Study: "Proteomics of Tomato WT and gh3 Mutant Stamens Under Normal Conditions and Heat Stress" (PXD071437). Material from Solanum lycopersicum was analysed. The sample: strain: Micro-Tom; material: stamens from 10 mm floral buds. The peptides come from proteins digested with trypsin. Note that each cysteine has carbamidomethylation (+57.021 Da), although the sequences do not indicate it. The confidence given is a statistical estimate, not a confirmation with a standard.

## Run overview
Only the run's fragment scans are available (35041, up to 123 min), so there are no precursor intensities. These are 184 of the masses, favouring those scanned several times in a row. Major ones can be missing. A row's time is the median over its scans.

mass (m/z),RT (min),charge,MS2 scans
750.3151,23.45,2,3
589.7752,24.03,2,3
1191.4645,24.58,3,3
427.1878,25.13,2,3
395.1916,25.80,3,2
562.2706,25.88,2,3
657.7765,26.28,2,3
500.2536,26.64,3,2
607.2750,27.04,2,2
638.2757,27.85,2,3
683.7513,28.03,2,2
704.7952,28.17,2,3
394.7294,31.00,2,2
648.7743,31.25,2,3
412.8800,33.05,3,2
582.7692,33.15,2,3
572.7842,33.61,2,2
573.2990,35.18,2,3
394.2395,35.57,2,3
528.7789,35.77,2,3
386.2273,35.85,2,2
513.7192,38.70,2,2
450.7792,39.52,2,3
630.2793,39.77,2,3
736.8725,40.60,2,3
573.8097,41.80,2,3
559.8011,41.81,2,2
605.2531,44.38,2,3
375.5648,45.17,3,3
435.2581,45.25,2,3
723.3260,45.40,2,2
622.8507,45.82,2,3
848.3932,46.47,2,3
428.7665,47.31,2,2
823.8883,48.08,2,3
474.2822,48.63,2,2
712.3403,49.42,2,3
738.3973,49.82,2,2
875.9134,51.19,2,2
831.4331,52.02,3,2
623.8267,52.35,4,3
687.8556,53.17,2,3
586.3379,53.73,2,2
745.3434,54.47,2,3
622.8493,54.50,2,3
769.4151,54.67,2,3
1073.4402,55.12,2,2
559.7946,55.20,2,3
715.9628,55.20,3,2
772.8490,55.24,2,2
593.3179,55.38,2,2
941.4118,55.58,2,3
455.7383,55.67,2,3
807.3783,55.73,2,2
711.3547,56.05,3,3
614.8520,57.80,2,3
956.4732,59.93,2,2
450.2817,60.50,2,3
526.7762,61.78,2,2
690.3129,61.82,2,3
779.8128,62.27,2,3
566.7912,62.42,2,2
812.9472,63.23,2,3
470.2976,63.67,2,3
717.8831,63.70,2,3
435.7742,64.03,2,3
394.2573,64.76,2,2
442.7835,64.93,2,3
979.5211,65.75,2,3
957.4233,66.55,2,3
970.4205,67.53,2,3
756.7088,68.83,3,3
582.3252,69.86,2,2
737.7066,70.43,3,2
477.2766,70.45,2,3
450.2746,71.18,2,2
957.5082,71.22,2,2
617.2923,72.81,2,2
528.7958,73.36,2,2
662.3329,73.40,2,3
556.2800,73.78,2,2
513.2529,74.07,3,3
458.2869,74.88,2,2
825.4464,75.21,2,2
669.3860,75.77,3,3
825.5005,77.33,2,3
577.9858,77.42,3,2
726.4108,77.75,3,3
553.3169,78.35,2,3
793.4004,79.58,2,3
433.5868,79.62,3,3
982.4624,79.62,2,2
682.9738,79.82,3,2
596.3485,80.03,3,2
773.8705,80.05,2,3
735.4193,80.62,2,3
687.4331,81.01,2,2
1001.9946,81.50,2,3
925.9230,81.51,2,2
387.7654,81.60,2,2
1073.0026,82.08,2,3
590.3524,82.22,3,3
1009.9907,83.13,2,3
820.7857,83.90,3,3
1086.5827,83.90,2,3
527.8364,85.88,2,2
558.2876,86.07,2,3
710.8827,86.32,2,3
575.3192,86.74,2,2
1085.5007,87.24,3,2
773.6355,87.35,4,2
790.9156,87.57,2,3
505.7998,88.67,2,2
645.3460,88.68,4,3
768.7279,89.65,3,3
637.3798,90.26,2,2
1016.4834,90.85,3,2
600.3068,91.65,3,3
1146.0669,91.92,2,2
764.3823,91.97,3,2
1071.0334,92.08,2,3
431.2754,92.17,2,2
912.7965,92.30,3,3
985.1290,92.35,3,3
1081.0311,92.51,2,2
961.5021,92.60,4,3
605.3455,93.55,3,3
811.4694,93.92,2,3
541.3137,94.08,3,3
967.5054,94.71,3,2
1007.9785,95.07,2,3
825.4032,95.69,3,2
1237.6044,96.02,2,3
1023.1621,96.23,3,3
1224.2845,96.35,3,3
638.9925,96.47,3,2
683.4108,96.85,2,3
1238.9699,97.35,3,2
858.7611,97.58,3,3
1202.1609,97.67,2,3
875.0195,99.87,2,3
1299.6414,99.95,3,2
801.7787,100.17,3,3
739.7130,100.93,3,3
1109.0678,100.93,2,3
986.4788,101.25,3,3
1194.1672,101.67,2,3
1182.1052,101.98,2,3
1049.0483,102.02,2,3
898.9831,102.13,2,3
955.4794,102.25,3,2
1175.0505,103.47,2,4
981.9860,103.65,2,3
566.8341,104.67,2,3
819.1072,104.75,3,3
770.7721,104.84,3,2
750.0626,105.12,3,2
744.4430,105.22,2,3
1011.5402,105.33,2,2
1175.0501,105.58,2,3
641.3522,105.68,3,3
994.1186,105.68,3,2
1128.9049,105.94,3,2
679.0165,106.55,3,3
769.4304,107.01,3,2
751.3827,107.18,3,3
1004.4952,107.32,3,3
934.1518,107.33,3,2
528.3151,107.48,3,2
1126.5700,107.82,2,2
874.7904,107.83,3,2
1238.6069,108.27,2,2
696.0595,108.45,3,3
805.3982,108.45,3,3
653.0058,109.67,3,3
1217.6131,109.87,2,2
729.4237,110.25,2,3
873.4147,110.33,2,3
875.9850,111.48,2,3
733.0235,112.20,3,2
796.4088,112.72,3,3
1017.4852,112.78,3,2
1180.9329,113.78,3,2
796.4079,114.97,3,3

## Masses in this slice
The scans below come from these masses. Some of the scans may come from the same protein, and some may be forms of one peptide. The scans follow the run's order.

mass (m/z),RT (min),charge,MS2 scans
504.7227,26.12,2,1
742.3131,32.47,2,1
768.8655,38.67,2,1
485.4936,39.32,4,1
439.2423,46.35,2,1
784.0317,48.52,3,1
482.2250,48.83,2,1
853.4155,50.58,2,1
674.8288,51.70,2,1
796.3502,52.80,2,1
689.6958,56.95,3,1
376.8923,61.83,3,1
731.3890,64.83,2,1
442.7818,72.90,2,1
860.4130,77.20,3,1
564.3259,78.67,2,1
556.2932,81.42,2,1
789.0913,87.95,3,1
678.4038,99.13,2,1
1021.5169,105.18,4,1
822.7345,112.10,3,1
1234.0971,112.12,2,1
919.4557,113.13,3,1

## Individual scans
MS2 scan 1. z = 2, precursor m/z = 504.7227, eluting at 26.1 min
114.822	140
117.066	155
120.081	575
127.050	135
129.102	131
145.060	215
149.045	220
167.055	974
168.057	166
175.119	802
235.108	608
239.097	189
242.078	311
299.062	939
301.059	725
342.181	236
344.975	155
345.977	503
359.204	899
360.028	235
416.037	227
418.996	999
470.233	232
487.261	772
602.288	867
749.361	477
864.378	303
Best match: GSDFDQPSR (firm, 99%)
Ion assignments: 359.204: y3 | 602.288: y5 | 175.119: y1 | 487.261: y4 | 120.081: immonium F | 749.361: y6 | 242.078: b3-H2O | 864.378: y7 | 342.181: y3-NH3 | 470.233: y4-NH3 | 145.060: b2 | 117.066: a2 | 127.050: b2-H2O

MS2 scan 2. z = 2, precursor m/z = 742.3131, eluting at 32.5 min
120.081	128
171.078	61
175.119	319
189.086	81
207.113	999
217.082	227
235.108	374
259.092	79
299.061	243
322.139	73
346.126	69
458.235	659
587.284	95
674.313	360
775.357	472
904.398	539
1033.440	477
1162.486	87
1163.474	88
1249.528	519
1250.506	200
Best match: SFSEEETSEPADR (firm, 99%)
Ion assignments: 207.113: a2 | 458.235: y4 | 904.398: y8 | 1249.528: y11 | 1033.440: y9 | 775.357: y7 | 235.108: b2 | 674.313: y6 | 175.119: y1 | 217.082: internal-SE | 120.081: immonium F | 587.284: y5 | 1162.486: y10 | 189.086: internal-TS | 259.092: internal-EE | 322.139: b3 | 346.126: internal-SEE | 171.078: internal-TS-H2O

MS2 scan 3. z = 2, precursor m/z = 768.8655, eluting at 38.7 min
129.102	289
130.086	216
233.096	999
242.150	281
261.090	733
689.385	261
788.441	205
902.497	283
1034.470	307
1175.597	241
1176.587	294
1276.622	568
Best match: METGSENVNETVVK (good, 90%)
Ion assignments: 233.096: a2 | 261.090: b2 | 1276.622: y12 | 129.102: y1-H2O | 902.497: y8 | 689.385: y6 | 1175.597: y11 | 130.086: y1-NH3 | 788.441: y7

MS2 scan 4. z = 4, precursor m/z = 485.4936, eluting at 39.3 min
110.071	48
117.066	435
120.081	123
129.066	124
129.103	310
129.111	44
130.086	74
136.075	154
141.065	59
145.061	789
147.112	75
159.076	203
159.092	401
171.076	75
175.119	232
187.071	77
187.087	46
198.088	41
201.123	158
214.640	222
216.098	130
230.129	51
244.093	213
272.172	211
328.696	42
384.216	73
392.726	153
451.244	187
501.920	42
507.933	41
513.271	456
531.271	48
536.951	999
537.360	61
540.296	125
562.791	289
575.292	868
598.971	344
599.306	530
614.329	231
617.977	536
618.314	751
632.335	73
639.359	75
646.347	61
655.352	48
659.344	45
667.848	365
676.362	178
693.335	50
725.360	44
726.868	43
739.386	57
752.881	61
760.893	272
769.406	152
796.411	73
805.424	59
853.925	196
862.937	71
Best match: SGADAWARPNEQVERPR (firm, 99%)
Ion assignments: 536.951: y13^3 | 575.292: y14^3 | 145.061: b2 | 618.314: y16^3 13C | 617.977: y16^3 | 599.306: y15^3 13C | 513.271: y12^3 | 117.066: a2 | 159.092: immonium W | 667.848: y11-NH3^2 | 598.971: y15^3 | 562.791: y9^2 | 760.893: y12-NH3^2 | 175.119: y1 | 214.640: y3^2 | 244.093: internal-NE | 272.172: y2 | 159.076: internal-AD-CO | 853.925: y14-NH3^2 | 451.244: y11^3 | 676.362: y11^2 | 392.726: y6^2 | 769.406: y12^2 | 216.098: b3 | 129.066: internal-GA | 187.071: internal-AD | 639.359: y5-NH3 | 384.216: y6-NH3^2 | 796.411: y13-NH3^2 | 632.335: y10-NH3^2 | 328.696: y5^2 | 198.088: b3-H2O

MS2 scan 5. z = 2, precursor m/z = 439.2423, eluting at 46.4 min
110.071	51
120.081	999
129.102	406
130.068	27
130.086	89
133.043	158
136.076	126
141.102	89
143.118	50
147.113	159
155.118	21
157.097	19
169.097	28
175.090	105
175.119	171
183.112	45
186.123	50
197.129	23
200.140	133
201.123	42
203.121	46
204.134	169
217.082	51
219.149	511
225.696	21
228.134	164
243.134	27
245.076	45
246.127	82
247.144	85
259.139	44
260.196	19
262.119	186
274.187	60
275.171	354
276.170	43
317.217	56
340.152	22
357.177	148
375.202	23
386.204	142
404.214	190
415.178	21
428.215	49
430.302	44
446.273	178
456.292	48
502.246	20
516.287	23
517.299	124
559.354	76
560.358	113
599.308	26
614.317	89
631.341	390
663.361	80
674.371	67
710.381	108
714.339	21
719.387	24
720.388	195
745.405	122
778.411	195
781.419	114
Best match: VFNIEAGK (firm, 99%)
Ion assignments: 120.081: immonium F | 219.149: a2 | 129.102: y1-H2O | 631.341: y6 | 275.171: y3 | 778.411: y7 | 404.214: y4 | 262.119: internal-FN | 204.134: y2 | 228.134: internal-NI | 147.113: y1 | 357.177: internal-NIE | 386.204: y4-H2O | 200.140: internal-NI-CO | 517.299: y5 | 130.086: y1-NH3 | 614.317: y6-NH3 | 247.144: b2 | 186.123: y2-H2O | 428.215: internal-NIEA | 243.134: internal-IE | 375.202: internal-FNI | 714.339: b7-NH3

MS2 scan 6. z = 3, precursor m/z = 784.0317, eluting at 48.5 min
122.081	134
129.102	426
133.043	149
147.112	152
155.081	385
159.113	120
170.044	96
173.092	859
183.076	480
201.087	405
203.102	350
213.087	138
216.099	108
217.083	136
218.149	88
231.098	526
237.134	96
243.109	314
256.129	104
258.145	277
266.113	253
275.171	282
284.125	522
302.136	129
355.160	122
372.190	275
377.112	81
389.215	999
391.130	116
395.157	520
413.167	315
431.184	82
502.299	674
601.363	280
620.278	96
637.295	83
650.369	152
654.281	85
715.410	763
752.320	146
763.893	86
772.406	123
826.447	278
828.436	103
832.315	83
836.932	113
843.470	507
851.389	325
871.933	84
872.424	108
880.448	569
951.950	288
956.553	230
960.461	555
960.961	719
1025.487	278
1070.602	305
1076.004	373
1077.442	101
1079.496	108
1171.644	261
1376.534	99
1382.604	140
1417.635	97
Best match: EATECSEEDKTNLQNVINQK (firm, 99%)
Ion assignments: 389.215: y3 | 173.092: a2 | 715.410: y6 | 960.961: y16^2 13C | 502.299: y4 | 880.448: y15^2 | 960.461: y16^2 | 231.098: internal-TE | 284.125: b3-H2O | 843.470: y7 | 183.076: b2-H2O | 129.102: y1-H2O | 201.087: b2 | 203.102: internal-TE-CO | 413.167: b4-H2O | 243.109: internal-QN | 1070.602: y9 | 951.950: y16-NH3^2 | 275.171: y2 | 601.363: y5 | 826.447: y7-NH3 | 258.145: y2-NH3 | 372.190: y3-NH3 | 1171.644: y10 | 956.553: y8 | 147.112: y1 | 650.369: y11^2 | 133.043: immonium C(cam) | 213.087: internal-TE-H2O | 217.083: internal-SE | 302.136: b3 | 772.406: y13^2 | 391.130: internal-TEC | 836.932: y14^2 | 216.099: internal-TN | 1376.534: b12-H2O | 763.893: y13-NH3^2 | 871.933: y15-NH3^2 | 431.184: b4 | 377.112: internal-ECS

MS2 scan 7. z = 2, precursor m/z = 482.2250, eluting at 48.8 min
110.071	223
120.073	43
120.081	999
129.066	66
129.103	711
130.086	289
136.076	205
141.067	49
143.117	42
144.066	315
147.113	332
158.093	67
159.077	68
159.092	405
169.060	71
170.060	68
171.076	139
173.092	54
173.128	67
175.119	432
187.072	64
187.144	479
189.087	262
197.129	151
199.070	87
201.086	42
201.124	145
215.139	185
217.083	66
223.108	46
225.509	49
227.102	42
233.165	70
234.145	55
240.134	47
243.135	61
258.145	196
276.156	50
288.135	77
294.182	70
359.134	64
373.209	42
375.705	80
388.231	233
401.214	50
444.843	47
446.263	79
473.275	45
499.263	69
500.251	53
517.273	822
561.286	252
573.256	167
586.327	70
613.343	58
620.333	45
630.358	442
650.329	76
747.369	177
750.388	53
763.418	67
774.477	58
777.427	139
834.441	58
Best match: DTWDGLEK (good, 90%)
Ion assignments: 129.103: y1-H2O | 159.092: immonium W | 147.113: y1 | 130.086: y1-NH3 | 189.087: a2 | 561.286: y5 | 258.145: y2-H2O | 747.369: y6 | 199.070: b2-H2O | 446.263: y4 | 217.083: b2 | 359.134: internal-WDG | 276.156: y2

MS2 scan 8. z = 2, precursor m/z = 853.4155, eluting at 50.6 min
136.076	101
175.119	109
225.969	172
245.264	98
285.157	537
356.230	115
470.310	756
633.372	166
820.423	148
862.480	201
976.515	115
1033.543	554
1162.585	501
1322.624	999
Best match: LGNVCEGNTQYPVVR (good, 90%)
Ion assignments: 1322.624: y11 | 470.310: y4 | 1033.543: y9 | 285.157: b3 | 1162.585: y10 | 862.480: y7 | 633.372: y5 | 976.515: y8 | 356.230: y3-NH3 | 175.119: y1 | 136.076: immonium Y

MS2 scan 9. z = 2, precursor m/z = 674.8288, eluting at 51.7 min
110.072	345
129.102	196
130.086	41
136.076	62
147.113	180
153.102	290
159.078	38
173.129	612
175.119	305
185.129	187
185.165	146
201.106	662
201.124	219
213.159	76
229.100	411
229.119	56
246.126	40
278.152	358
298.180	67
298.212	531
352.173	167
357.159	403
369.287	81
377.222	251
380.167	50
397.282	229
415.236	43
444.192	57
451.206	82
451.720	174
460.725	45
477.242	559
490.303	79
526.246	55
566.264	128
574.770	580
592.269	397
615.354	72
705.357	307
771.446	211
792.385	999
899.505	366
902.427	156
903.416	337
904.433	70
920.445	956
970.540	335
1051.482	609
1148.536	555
Best match: SLPMQSLDSGSAR (firm, 99%)
Ion assignments: 792.385: y8 | 920.445: y9 | 201.106: internal-PM-CO | 173.129: a2 | 1051.482: y10 | 574.770: y11^2 | 477.242: y5 | 1148.536: y11 | 229.100: internal-PM | 357.159: internal-PMQ | 592.269: y6 | 903.416: y9-NH3 | 705.357: y7 | 175.119: y1 | 201.124: b2 | 451.720: y9-H2O^2 | 902.427: y9-H2O | 566.264: y11-NH3^2 | 298.180: b3 | 444.192: internal-PMQS | 229.119: internal-LD | 526.246: y10^2 | 460.725: y9^2 | 159.078: internal-SA

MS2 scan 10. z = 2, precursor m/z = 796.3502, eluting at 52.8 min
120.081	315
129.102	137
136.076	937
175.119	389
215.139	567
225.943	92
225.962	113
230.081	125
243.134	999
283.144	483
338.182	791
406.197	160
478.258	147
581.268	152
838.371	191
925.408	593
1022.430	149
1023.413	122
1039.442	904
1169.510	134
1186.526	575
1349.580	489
Best match: LEYFNSQEQDYR (good, 90%)
Ion assignments: 243.134: b2 | 136.076: immonium Y | 1039.442: y8 | 338.182: y2 | 925.408: y7 | 1186.526: y9 | 215.139: a2 | 1349.580: y10 | 175.119: y1 | 120.081: immonium F | 838.371: y6 | 406.197: b3 | 581.268: y4 | 1022.430: y8-NH3

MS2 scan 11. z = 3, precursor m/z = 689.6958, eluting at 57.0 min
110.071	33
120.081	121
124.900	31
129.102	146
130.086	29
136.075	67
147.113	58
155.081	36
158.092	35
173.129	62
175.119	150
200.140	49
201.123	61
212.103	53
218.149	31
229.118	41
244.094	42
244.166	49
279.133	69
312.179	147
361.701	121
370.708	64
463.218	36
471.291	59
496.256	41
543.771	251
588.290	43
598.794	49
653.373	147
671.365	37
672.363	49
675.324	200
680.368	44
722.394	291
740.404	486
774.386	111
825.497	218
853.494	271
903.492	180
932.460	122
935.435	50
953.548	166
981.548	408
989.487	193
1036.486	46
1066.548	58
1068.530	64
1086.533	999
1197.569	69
Best match: GGRPTLASIQPGGTVSFEHR (firm, 99%)
Ion assignments: 1086.533: y10 | 740.404: b8 | 981.548: b10 | 722.394: b8-H2O | 853.494: b9 | 543.771: y10^2 | 825.497: a9 | 675.324: y5 | 989.487: y9 | 953.548: a10 | 175.119: y1 | 312.179: y2 | 653.373: b7 | 932.460: y8 | 120.081: immonium F | 361.701: b8-H2O^2 | 774.386: y6 | 1197.569: y11-NH3 | 1068.530: y10-H2O | 370.708: b8^2 | 173.129: internal-SI-CO | 201.123: internal-SI | 212.103: internal-PGG | 598.794: y11-H2O^2 | 588.290: y4 | 463.218: internal-VSFE | 155.081: internal-PG | 158.092: y1-NH3 | 110.071: immonium H

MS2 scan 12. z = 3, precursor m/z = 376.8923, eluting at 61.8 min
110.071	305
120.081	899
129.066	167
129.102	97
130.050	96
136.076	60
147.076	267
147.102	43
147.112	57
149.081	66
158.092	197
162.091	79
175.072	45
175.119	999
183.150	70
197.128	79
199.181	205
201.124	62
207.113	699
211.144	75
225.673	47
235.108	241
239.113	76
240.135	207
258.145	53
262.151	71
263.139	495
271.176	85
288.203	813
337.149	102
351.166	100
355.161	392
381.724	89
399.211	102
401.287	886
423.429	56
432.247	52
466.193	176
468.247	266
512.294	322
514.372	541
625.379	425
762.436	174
Best match: EKDLELLIR (good, 95%)
Ion assignments: 175.119: y1 | 401.287: y3 | 288.203: y2 | 514.372: y4 | 355.161: b3-H2O | 468.247: b4-H2O | 240.135: b2-H2O | 158.092: y1-NH3 | 271.176: y2-NH3 | 258.145: b2

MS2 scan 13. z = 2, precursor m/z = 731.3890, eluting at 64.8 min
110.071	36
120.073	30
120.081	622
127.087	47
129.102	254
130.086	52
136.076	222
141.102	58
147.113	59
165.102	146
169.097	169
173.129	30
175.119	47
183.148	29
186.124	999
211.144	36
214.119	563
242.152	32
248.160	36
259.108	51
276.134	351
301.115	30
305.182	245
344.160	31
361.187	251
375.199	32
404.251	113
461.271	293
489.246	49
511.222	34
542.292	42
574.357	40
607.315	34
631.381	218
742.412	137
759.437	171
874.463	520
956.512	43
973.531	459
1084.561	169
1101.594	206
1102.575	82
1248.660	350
Best match: NVFQVDQGLGVGTK (firm, 99%)
Ion assignments: 186.124: a2 | 120.081: immonium F | 214.119: b2 | 874.463: y9 | 973.531: y10 | 276.134: internal-FQ | 1248.660: y12 | 461.271: y5 | 129.102: y1-H2O | 361.187: b3 | 305.182: y3 | 631.381: y7 | 1101.594: y11 | 759.437: y8 | 1084.561: y11-NH3 | 742.412: y8-NH3 | 404.251: y4 | 147.113: y1 | 130.086: y1-NH3 | 489.246: b4 | 956.512: y10-NH3 | 542.292: y11-H2O^2 | 574.357: y6 | 248.160: y2 | 344.160: b3-NH3 | 301.115: internal-DQG

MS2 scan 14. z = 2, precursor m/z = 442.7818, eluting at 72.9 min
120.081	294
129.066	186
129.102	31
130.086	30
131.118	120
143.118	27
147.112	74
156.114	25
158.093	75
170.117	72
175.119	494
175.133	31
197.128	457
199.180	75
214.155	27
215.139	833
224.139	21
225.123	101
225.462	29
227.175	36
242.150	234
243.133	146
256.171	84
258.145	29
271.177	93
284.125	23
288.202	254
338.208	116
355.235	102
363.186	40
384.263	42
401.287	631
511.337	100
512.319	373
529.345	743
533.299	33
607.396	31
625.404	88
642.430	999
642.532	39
Best match: EILQLLR (firm, 98%)
Ion assignments: 642.430: y5 | 215.139: a2 | 529.345: y4 | 401.287: y3 | 175.119: y1 | 512.319: y4-NH3 | 288.202: y2 | 242.150: internal-LQ | 243.133: b2 | 338.208: b3-H2O | 355.235: internal-ILQ | 225.123: b2-H2O | 511.337: y4-H2O | 271.177: y2-NH3 | 625.404: y5-NH3 | 199.180: internal-IL-CO | 158.093: y1-NH3 | 384.263: y3-NH3 | 227.175: internal-IL | 214.155: internal-LQ-CO

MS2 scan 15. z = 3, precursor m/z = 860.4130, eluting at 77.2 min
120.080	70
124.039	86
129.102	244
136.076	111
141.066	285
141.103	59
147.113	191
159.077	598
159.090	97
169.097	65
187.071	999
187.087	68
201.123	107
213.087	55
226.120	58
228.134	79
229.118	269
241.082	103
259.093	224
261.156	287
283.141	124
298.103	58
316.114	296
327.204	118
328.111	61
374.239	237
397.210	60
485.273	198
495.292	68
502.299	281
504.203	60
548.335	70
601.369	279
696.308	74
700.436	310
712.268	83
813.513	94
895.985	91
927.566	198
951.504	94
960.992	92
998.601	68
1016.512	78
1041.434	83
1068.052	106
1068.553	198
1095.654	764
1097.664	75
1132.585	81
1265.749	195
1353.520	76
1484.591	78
Best match: GEEESQEWDSHGLPANIVVQLNK (firm, 99%)
Ion assignments: 187.071: b2 | 1095.654: y10 | 159.077: a2 | 700.436: y6 | 316.114: b3 | 261.156: y2 | 502.299: y4 | 601.369: y5 | 129.102: y1-H2O | 374.239: y3 | 259.093: internal-EE | 1068.553: y19^2 13C | 485.273: y4-NH3 | 927.566: y8 | 1265.749: y12 | 147.113: y1 | 283.141: internal-PAN | 327.204: internal-NIV | 1068.052: y19^2 | 241.082: internal-EE-H2O | 159.090: immonium W | 813.513: y7 | 951.504: y17-H2O^2 | 895.985: y16^2 | 1132.585: y20^2 | 228.134: internal-NI | 1484.591: b13 | 1353.520: b12-H2O | 548.335: y10^2 | 998.601: y9 | 495.292: internal-PANIV | 169.097: internal-PA | 141.103: internal-PA-CO | 298.103: b3-H2O

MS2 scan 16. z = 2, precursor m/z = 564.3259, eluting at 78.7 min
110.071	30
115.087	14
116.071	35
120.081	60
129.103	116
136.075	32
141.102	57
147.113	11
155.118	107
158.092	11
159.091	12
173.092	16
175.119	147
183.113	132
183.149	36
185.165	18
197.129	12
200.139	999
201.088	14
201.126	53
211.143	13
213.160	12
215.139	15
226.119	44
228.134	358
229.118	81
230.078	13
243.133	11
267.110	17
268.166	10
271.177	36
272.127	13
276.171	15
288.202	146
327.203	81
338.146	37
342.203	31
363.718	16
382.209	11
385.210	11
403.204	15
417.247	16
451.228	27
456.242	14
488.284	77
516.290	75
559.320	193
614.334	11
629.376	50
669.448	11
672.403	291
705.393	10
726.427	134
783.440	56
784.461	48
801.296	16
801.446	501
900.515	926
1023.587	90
Best match: NIVELAAELR (firm, 99%)
Ion assignments: 200.139: a2 | 900.515: y8 | 801.446: y7 | 228.134: b2 | 672.403: y6 | 559.320: y5 | 175.119: y1 | 288.202: y2 | 327.203: b3 | 229.118: internal-VE | 488.284: y4 | 783.440: y7-H2O | 271.177: y2-NH3 | 342.203: internal-IVE | 185.165: internal-IV-CO | 417.247: y3 | 173.092: internal-AE-CO | 215.139: internal-EL-CO | 201.088: internal-AE | 456.242: b4 | 272.127: internal-AAE | 213.160: internal-IV | 158.092: y1-NH3 | 385.210: internal-ELAA | 243.133: internal-EL

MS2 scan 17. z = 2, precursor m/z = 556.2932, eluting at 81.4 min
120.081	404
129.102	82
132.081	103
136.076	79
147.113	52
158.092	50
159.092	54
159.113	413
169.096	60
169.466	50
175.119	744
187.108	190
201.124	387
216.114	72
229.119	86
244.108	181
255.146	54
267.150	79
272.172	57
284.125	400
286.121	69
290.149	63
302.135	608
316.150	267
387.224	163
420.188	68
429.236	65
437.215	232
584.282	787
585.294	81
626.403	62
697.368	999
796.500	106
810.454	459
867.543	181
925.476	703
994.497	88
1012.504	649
Best match: VSDILFFDR (firm, 99%)
Ion assignments: 697.368: y5 | 584.282: y4 | 175.119: y1 | 925.476: y7 | 1012.504: y8 | 302.135: b3 | 810.454: y6 | 159.113: a2 | 120.081: immonium F | 284.125: b3-H2O | 201.124: internal-DI-CO | 316.150: internal-SDI | 437.215: y3 | 187.108: b2 | 994.497: y8-H2O | 229.119: internal-DI | 420.188: y3-NH3 | 429.236: internal-SDIL | 290.149: y2 | 169.096: b2-H2O | 158.092: y1-NH3

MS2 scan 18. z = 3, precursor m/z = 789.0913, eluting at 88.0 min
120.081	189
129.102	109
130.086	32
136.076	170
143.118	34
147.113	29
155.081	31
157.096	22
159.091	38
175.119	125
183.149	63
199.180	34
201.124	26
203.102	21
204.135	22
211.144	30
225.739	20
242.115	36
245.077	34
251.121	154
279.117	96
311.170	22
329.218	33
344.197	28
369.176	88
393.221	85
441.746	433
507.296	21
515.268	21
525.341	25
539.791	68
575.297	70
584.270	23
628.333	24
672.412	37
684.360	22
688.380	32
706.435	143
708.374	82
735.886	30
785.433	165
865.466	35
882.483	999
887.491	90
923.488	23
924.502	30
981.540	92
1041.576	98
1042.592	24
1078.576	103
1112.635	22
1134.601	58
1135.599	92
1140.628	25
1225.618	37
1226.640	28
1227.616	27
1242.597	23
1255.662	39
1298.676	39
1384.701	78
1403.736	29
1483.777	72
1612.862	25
Best match: KLSPVFTGGPGVDEVPPIWVDR (firm, 99%)
Ion assignments: 882.483: y7 | 441.746: y7^2 | 120.081: immonium F | 785.433: y6 | 175.119: y1 | 129.102: internal-GV-CO | 1041.576: b11 | 981.540: y8 | 887.491: b9 | 369.176: internal-PGVD | 393.221: y6^2 | 708.374: internal-PPIWVD | 1384.701: b14 | 1483.777: b15 | 575.297: y4 | 183.149: internal-PI-CO | 1255.662: b13 | 159.091: immonium W | 672.412: b6 | 1225.618: y10 | 865.466: y7-NH3 | 245.077: internal-DE | 329.218: b3 | 688.380: y5 | 155.081: internal-GP | 211.144: internal-PI | 344.197: internal-PVF | 201.124: internal-LS | 525.341: b5 | 1140.628: b12 | 628.333: b13^2 | 311.170: internal-GPGV | 157.096: internal-GV

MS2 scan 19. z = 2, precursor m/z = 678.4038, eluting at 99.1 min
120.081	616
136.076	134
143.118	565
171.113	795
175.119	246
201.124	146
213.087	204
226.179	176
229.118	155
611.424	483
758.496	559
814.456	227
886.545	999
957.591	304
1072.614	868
Best match: AVLDAGAFPLLLR (firm, 99%)
Ion assignments: 886.545: y8 | 1072.614: y10 | 171.113: b2 | 120.081: immonium F | 143.118: a2 | 758.496: y6 | 611.424: y5 | 957.591: y9 | 175.119: y1 | 229.118: internal-LD | 201.124: internal-LD-CO

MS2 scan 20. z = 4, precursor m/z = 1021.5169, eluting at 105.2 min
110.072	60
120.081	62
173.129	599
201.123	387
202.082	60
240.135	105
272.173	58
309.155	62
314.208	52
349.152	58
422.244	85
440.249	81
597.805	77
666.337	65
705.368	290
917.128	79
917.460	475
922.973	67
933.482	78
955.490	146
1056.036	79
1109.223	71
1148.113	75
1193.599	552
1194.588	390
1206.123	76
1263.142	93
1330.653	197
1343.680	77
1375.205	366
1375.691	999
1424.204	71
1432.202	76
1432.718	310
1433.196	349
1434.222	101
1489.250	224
Best match: SILGSVTTSNFLNPQDDLAFKLEYVHPYLDGVYNPR (good, 90%)
Ion assignments: 173.129: a2 | 1193.599: y10 | 201.123: b2 | 1375.205: y23^2 | 705.368: y6 | 1330.653: y11 | 440.249: b5-H2O | 917.128: y23^3 | 933.482: y8 | 1432.202: y24^2 | 120.081: immonium F | 110.072: immonium H | 202.082: internal-SN | 272.173: y2 | 349.152: internal-SNF | 314.208: b3

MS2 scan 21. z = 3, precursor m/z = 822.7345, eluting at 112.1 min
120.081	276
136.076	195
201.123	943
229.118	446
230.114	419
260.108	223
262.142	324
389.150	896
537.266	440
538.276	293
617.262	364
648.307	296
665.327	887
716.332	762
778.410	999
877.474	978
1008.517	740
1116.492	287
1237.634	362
Best match: EVVCEVVEGDITQMVIQFQDK (firm, 99%)
Ion assignments: 778.410: y6 | 877.474: y7 | 201.123: a2 | 389.150: internal-VCE | 665.327: y5 | 716.332: b6 | 1008.517: y8 | 229.118: b2 | 537.266: y4 | 230.114: internal-TQ | 617.262: b5 | 1237.634: y10 | 262.142: y2 | 648.307: y5-NH3 | 1116.492: b10 | 120.081: immonium F | 260.108: internal-VC

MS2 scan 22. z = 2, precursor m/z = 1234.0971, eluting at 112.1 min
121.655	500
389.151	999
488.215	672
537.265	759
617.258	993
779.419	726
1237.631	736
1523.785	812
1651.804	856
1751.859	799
Best match: EVVCEVVEGDITQMVIQFQDK at M+1 (good, 90%)
Ion assignments: 389.151: internal-VCE | 617.258: b5 | 1651.804: y14 | 537.265: y4 | 1237.631: y10 | 488.215: b4

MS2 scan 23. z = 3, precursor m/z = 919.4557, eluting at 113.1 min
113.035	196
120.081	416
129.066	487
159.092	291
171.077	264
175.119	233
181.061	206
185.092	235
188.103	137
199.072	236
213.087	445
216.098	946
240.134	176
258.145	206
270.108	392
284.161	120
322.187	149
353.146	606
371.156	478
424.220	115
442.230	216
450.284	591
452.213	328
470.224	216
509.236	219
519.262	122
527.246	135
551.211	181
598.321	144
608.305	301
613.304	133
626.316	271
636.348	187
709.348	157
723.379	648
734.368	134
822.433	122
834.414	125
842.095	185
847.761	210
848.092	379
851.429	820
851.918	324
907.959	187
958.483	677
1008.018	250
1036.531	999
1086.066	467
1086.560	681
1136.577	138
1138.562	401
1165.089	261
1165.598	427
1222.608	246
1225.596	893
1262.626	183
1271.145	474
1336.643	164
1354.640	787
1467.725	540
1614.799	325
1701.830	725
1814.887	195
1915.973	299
Best match: TNPDGTVGVTISFLESTWQSADKFR (firm, 99%)
Ion assignments: 1036.531: y18^2 | 216.098: b2 | 1225.596: y10 | 851.429: y7 | 1354.640: y11 | 1701.830: y14 | 1086.560: y19^2 13C | 958.483: y16^2 | 723.379: y6 | 450.284: y3 | 1467.725: y12 | 371.156: internal-PDGT | 1271.145: y23^2 | 1086.066: y19^2 | 213.087: internal-PD | 1165.598: y21^2 13C | 120.081: immonium F | 1138.562: y9 | 270.108: internal-PDG | 848.092: y23^3 13C | 1614.799: y13 | 1915.973: y16 | 159.092: immonium W | 1165.089: y21^2 | 1008.018: y17^2 | 1222.608: y22^2 | 199.072: b2-NH3 | 185.092: internal-PD-CO | 175.119: y1 | 470.224: internal-PDGTV | 847.761: y23^3 | 258.145: internal-GTV | 1814.887: y15 | 636.348: y5 | 907.959: y15^2 | 1262.626: y23-NH3^2 | 240.134: internal-GTV-H2O | 1336.643: y11-H2O | 322.187: y2 | 1136.577: y20^2 | 188.103: a2 | 527.246: internal-PDGTVG | 734.368: y12^2 | 613.304: y10^2 | 834.414: y7-NH3 | 519.262: y8^2

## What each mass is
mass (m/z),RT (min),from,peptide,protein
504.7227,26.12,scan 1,GSDFDQPSR,Uncharacterized protein (A0A3Q7GHG2)
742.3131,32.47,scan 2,SFSEEETSEPADR,Cyanobacterial aminoacyl-tRNA synthetase CAAD domain-containing protein (A0A3Q7G2R4)
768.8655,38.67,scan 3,METGSENVNETVVK,Uncharacterized protein (A0A3Q7GHG2)
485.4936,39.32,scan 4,SGADAWARPNEQVERPR,Uncharacterized protein (A0A3Q7GHG2)
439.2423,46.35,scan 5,VFNIEAGK,Uncharacterized protein (A0A3Q7HX94)
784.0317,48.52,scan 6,EATECSEEDKTNLQNVINQK,Uncharacterized protein (A0A3Q7GHG2)
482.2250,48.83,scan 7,DTWDGLEK,Cyanobacterial aminoacyl-tRNA synthetase CAAD domain-containing protein (A0A3Q7G2R4)
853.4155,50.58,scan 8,LGNVCEGNTQYPVVR,Uncharacterized protein (A0A3Q7HX94)
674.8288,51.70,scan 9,SLPMQSLDSGSAR,Uncharacterized protein (A0A3Q7GHG2)
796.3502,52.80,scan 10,LEYFNSQEQDYR,Uncharacterized protein (A0A3Q7HX94)
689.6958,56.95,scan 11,GGRPTLASIQPGGTVSFEHR,Uncharacterized protein (A0A3Q7HX94)
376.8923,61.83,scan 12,EKDLELLIR,Uncharacterized protein (A0A3Q7GHG2)
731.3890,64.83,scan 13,NVFQVDQGLGVGTK,Uncharacterized protein (A0A3Q7HX94)
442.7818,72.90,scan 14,EILQLLR,Uncharacterized protein (A0A3Q7HX94)
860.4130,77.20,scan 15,GEEESQEWDSHGLPANIVVQLNK,Uncharacterized protein (A0A3Q7HX94)
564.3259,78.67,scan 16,NIVELAAELR,Uncharacterized protein (A0A3Q7HX94)
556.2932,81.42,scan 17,VSDILFFDR,Uncharacterized protein (A0A3Q7HX94)
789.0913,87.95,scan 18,KLSPVFTGGPGVDEVPPIWVDR,Uncharacterized protein (A0A3Q7HX94)
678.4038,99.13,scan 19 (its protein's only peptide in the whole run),AVLDAGAFPLLLR,Uncharacterized protein (A0A3Q7IYU0) (rests on one peptide)
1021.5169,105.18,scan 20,SILGSVTTSNFLNPQDDLAFKLEYVHPYLDGVYNPR,Uncharacterized protein (A0A3Q7HX94)
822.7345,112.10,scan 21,EVVCEVVEGDITQMVIQFQDK,Uncharacterized protein (A0A3Q7HX94)
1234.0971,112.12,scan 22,EVVCEVVEGDITQMVIQFQDK at M+1,Uncharacterized protein (A0A3Q7HX94)
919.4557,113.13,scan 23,TNPDGTVGVTISFLESTWQSADKFR,Uncharacterized protein (A0A3Q7HX94)

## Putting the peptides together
- Scans 1, 3, 4, 6, 9 and 12: 6 peptides of Uncharacterized protein (A0A3Q7GHG2). These scans cover residues 102-110, 123-135, 203-216, 347-375 and 447-463 of its 496 residues.
- Scans 2 and 7: 2 peptides of Cyanobacterial aminoacyl-tRNA synthetase CAAD domain-containing protein (A0A3Q7G2R4). These scans cover residues 71-83 and 93-100 of its 177 residues.
- Scans 5, 8, 10, 11, 13, 14, 15, 16, 17, 18, 20, 21, 22 and 23: 13 peptides of Uncharacterized protein (A0A3Q7HX94). These scans cover residues 107-129, 138-146, 197-221, 246-257, 275-281, 322-357, 369-376, 432-451, 459-494, 507-528, 617-630 and 702-711 of its 784 residues.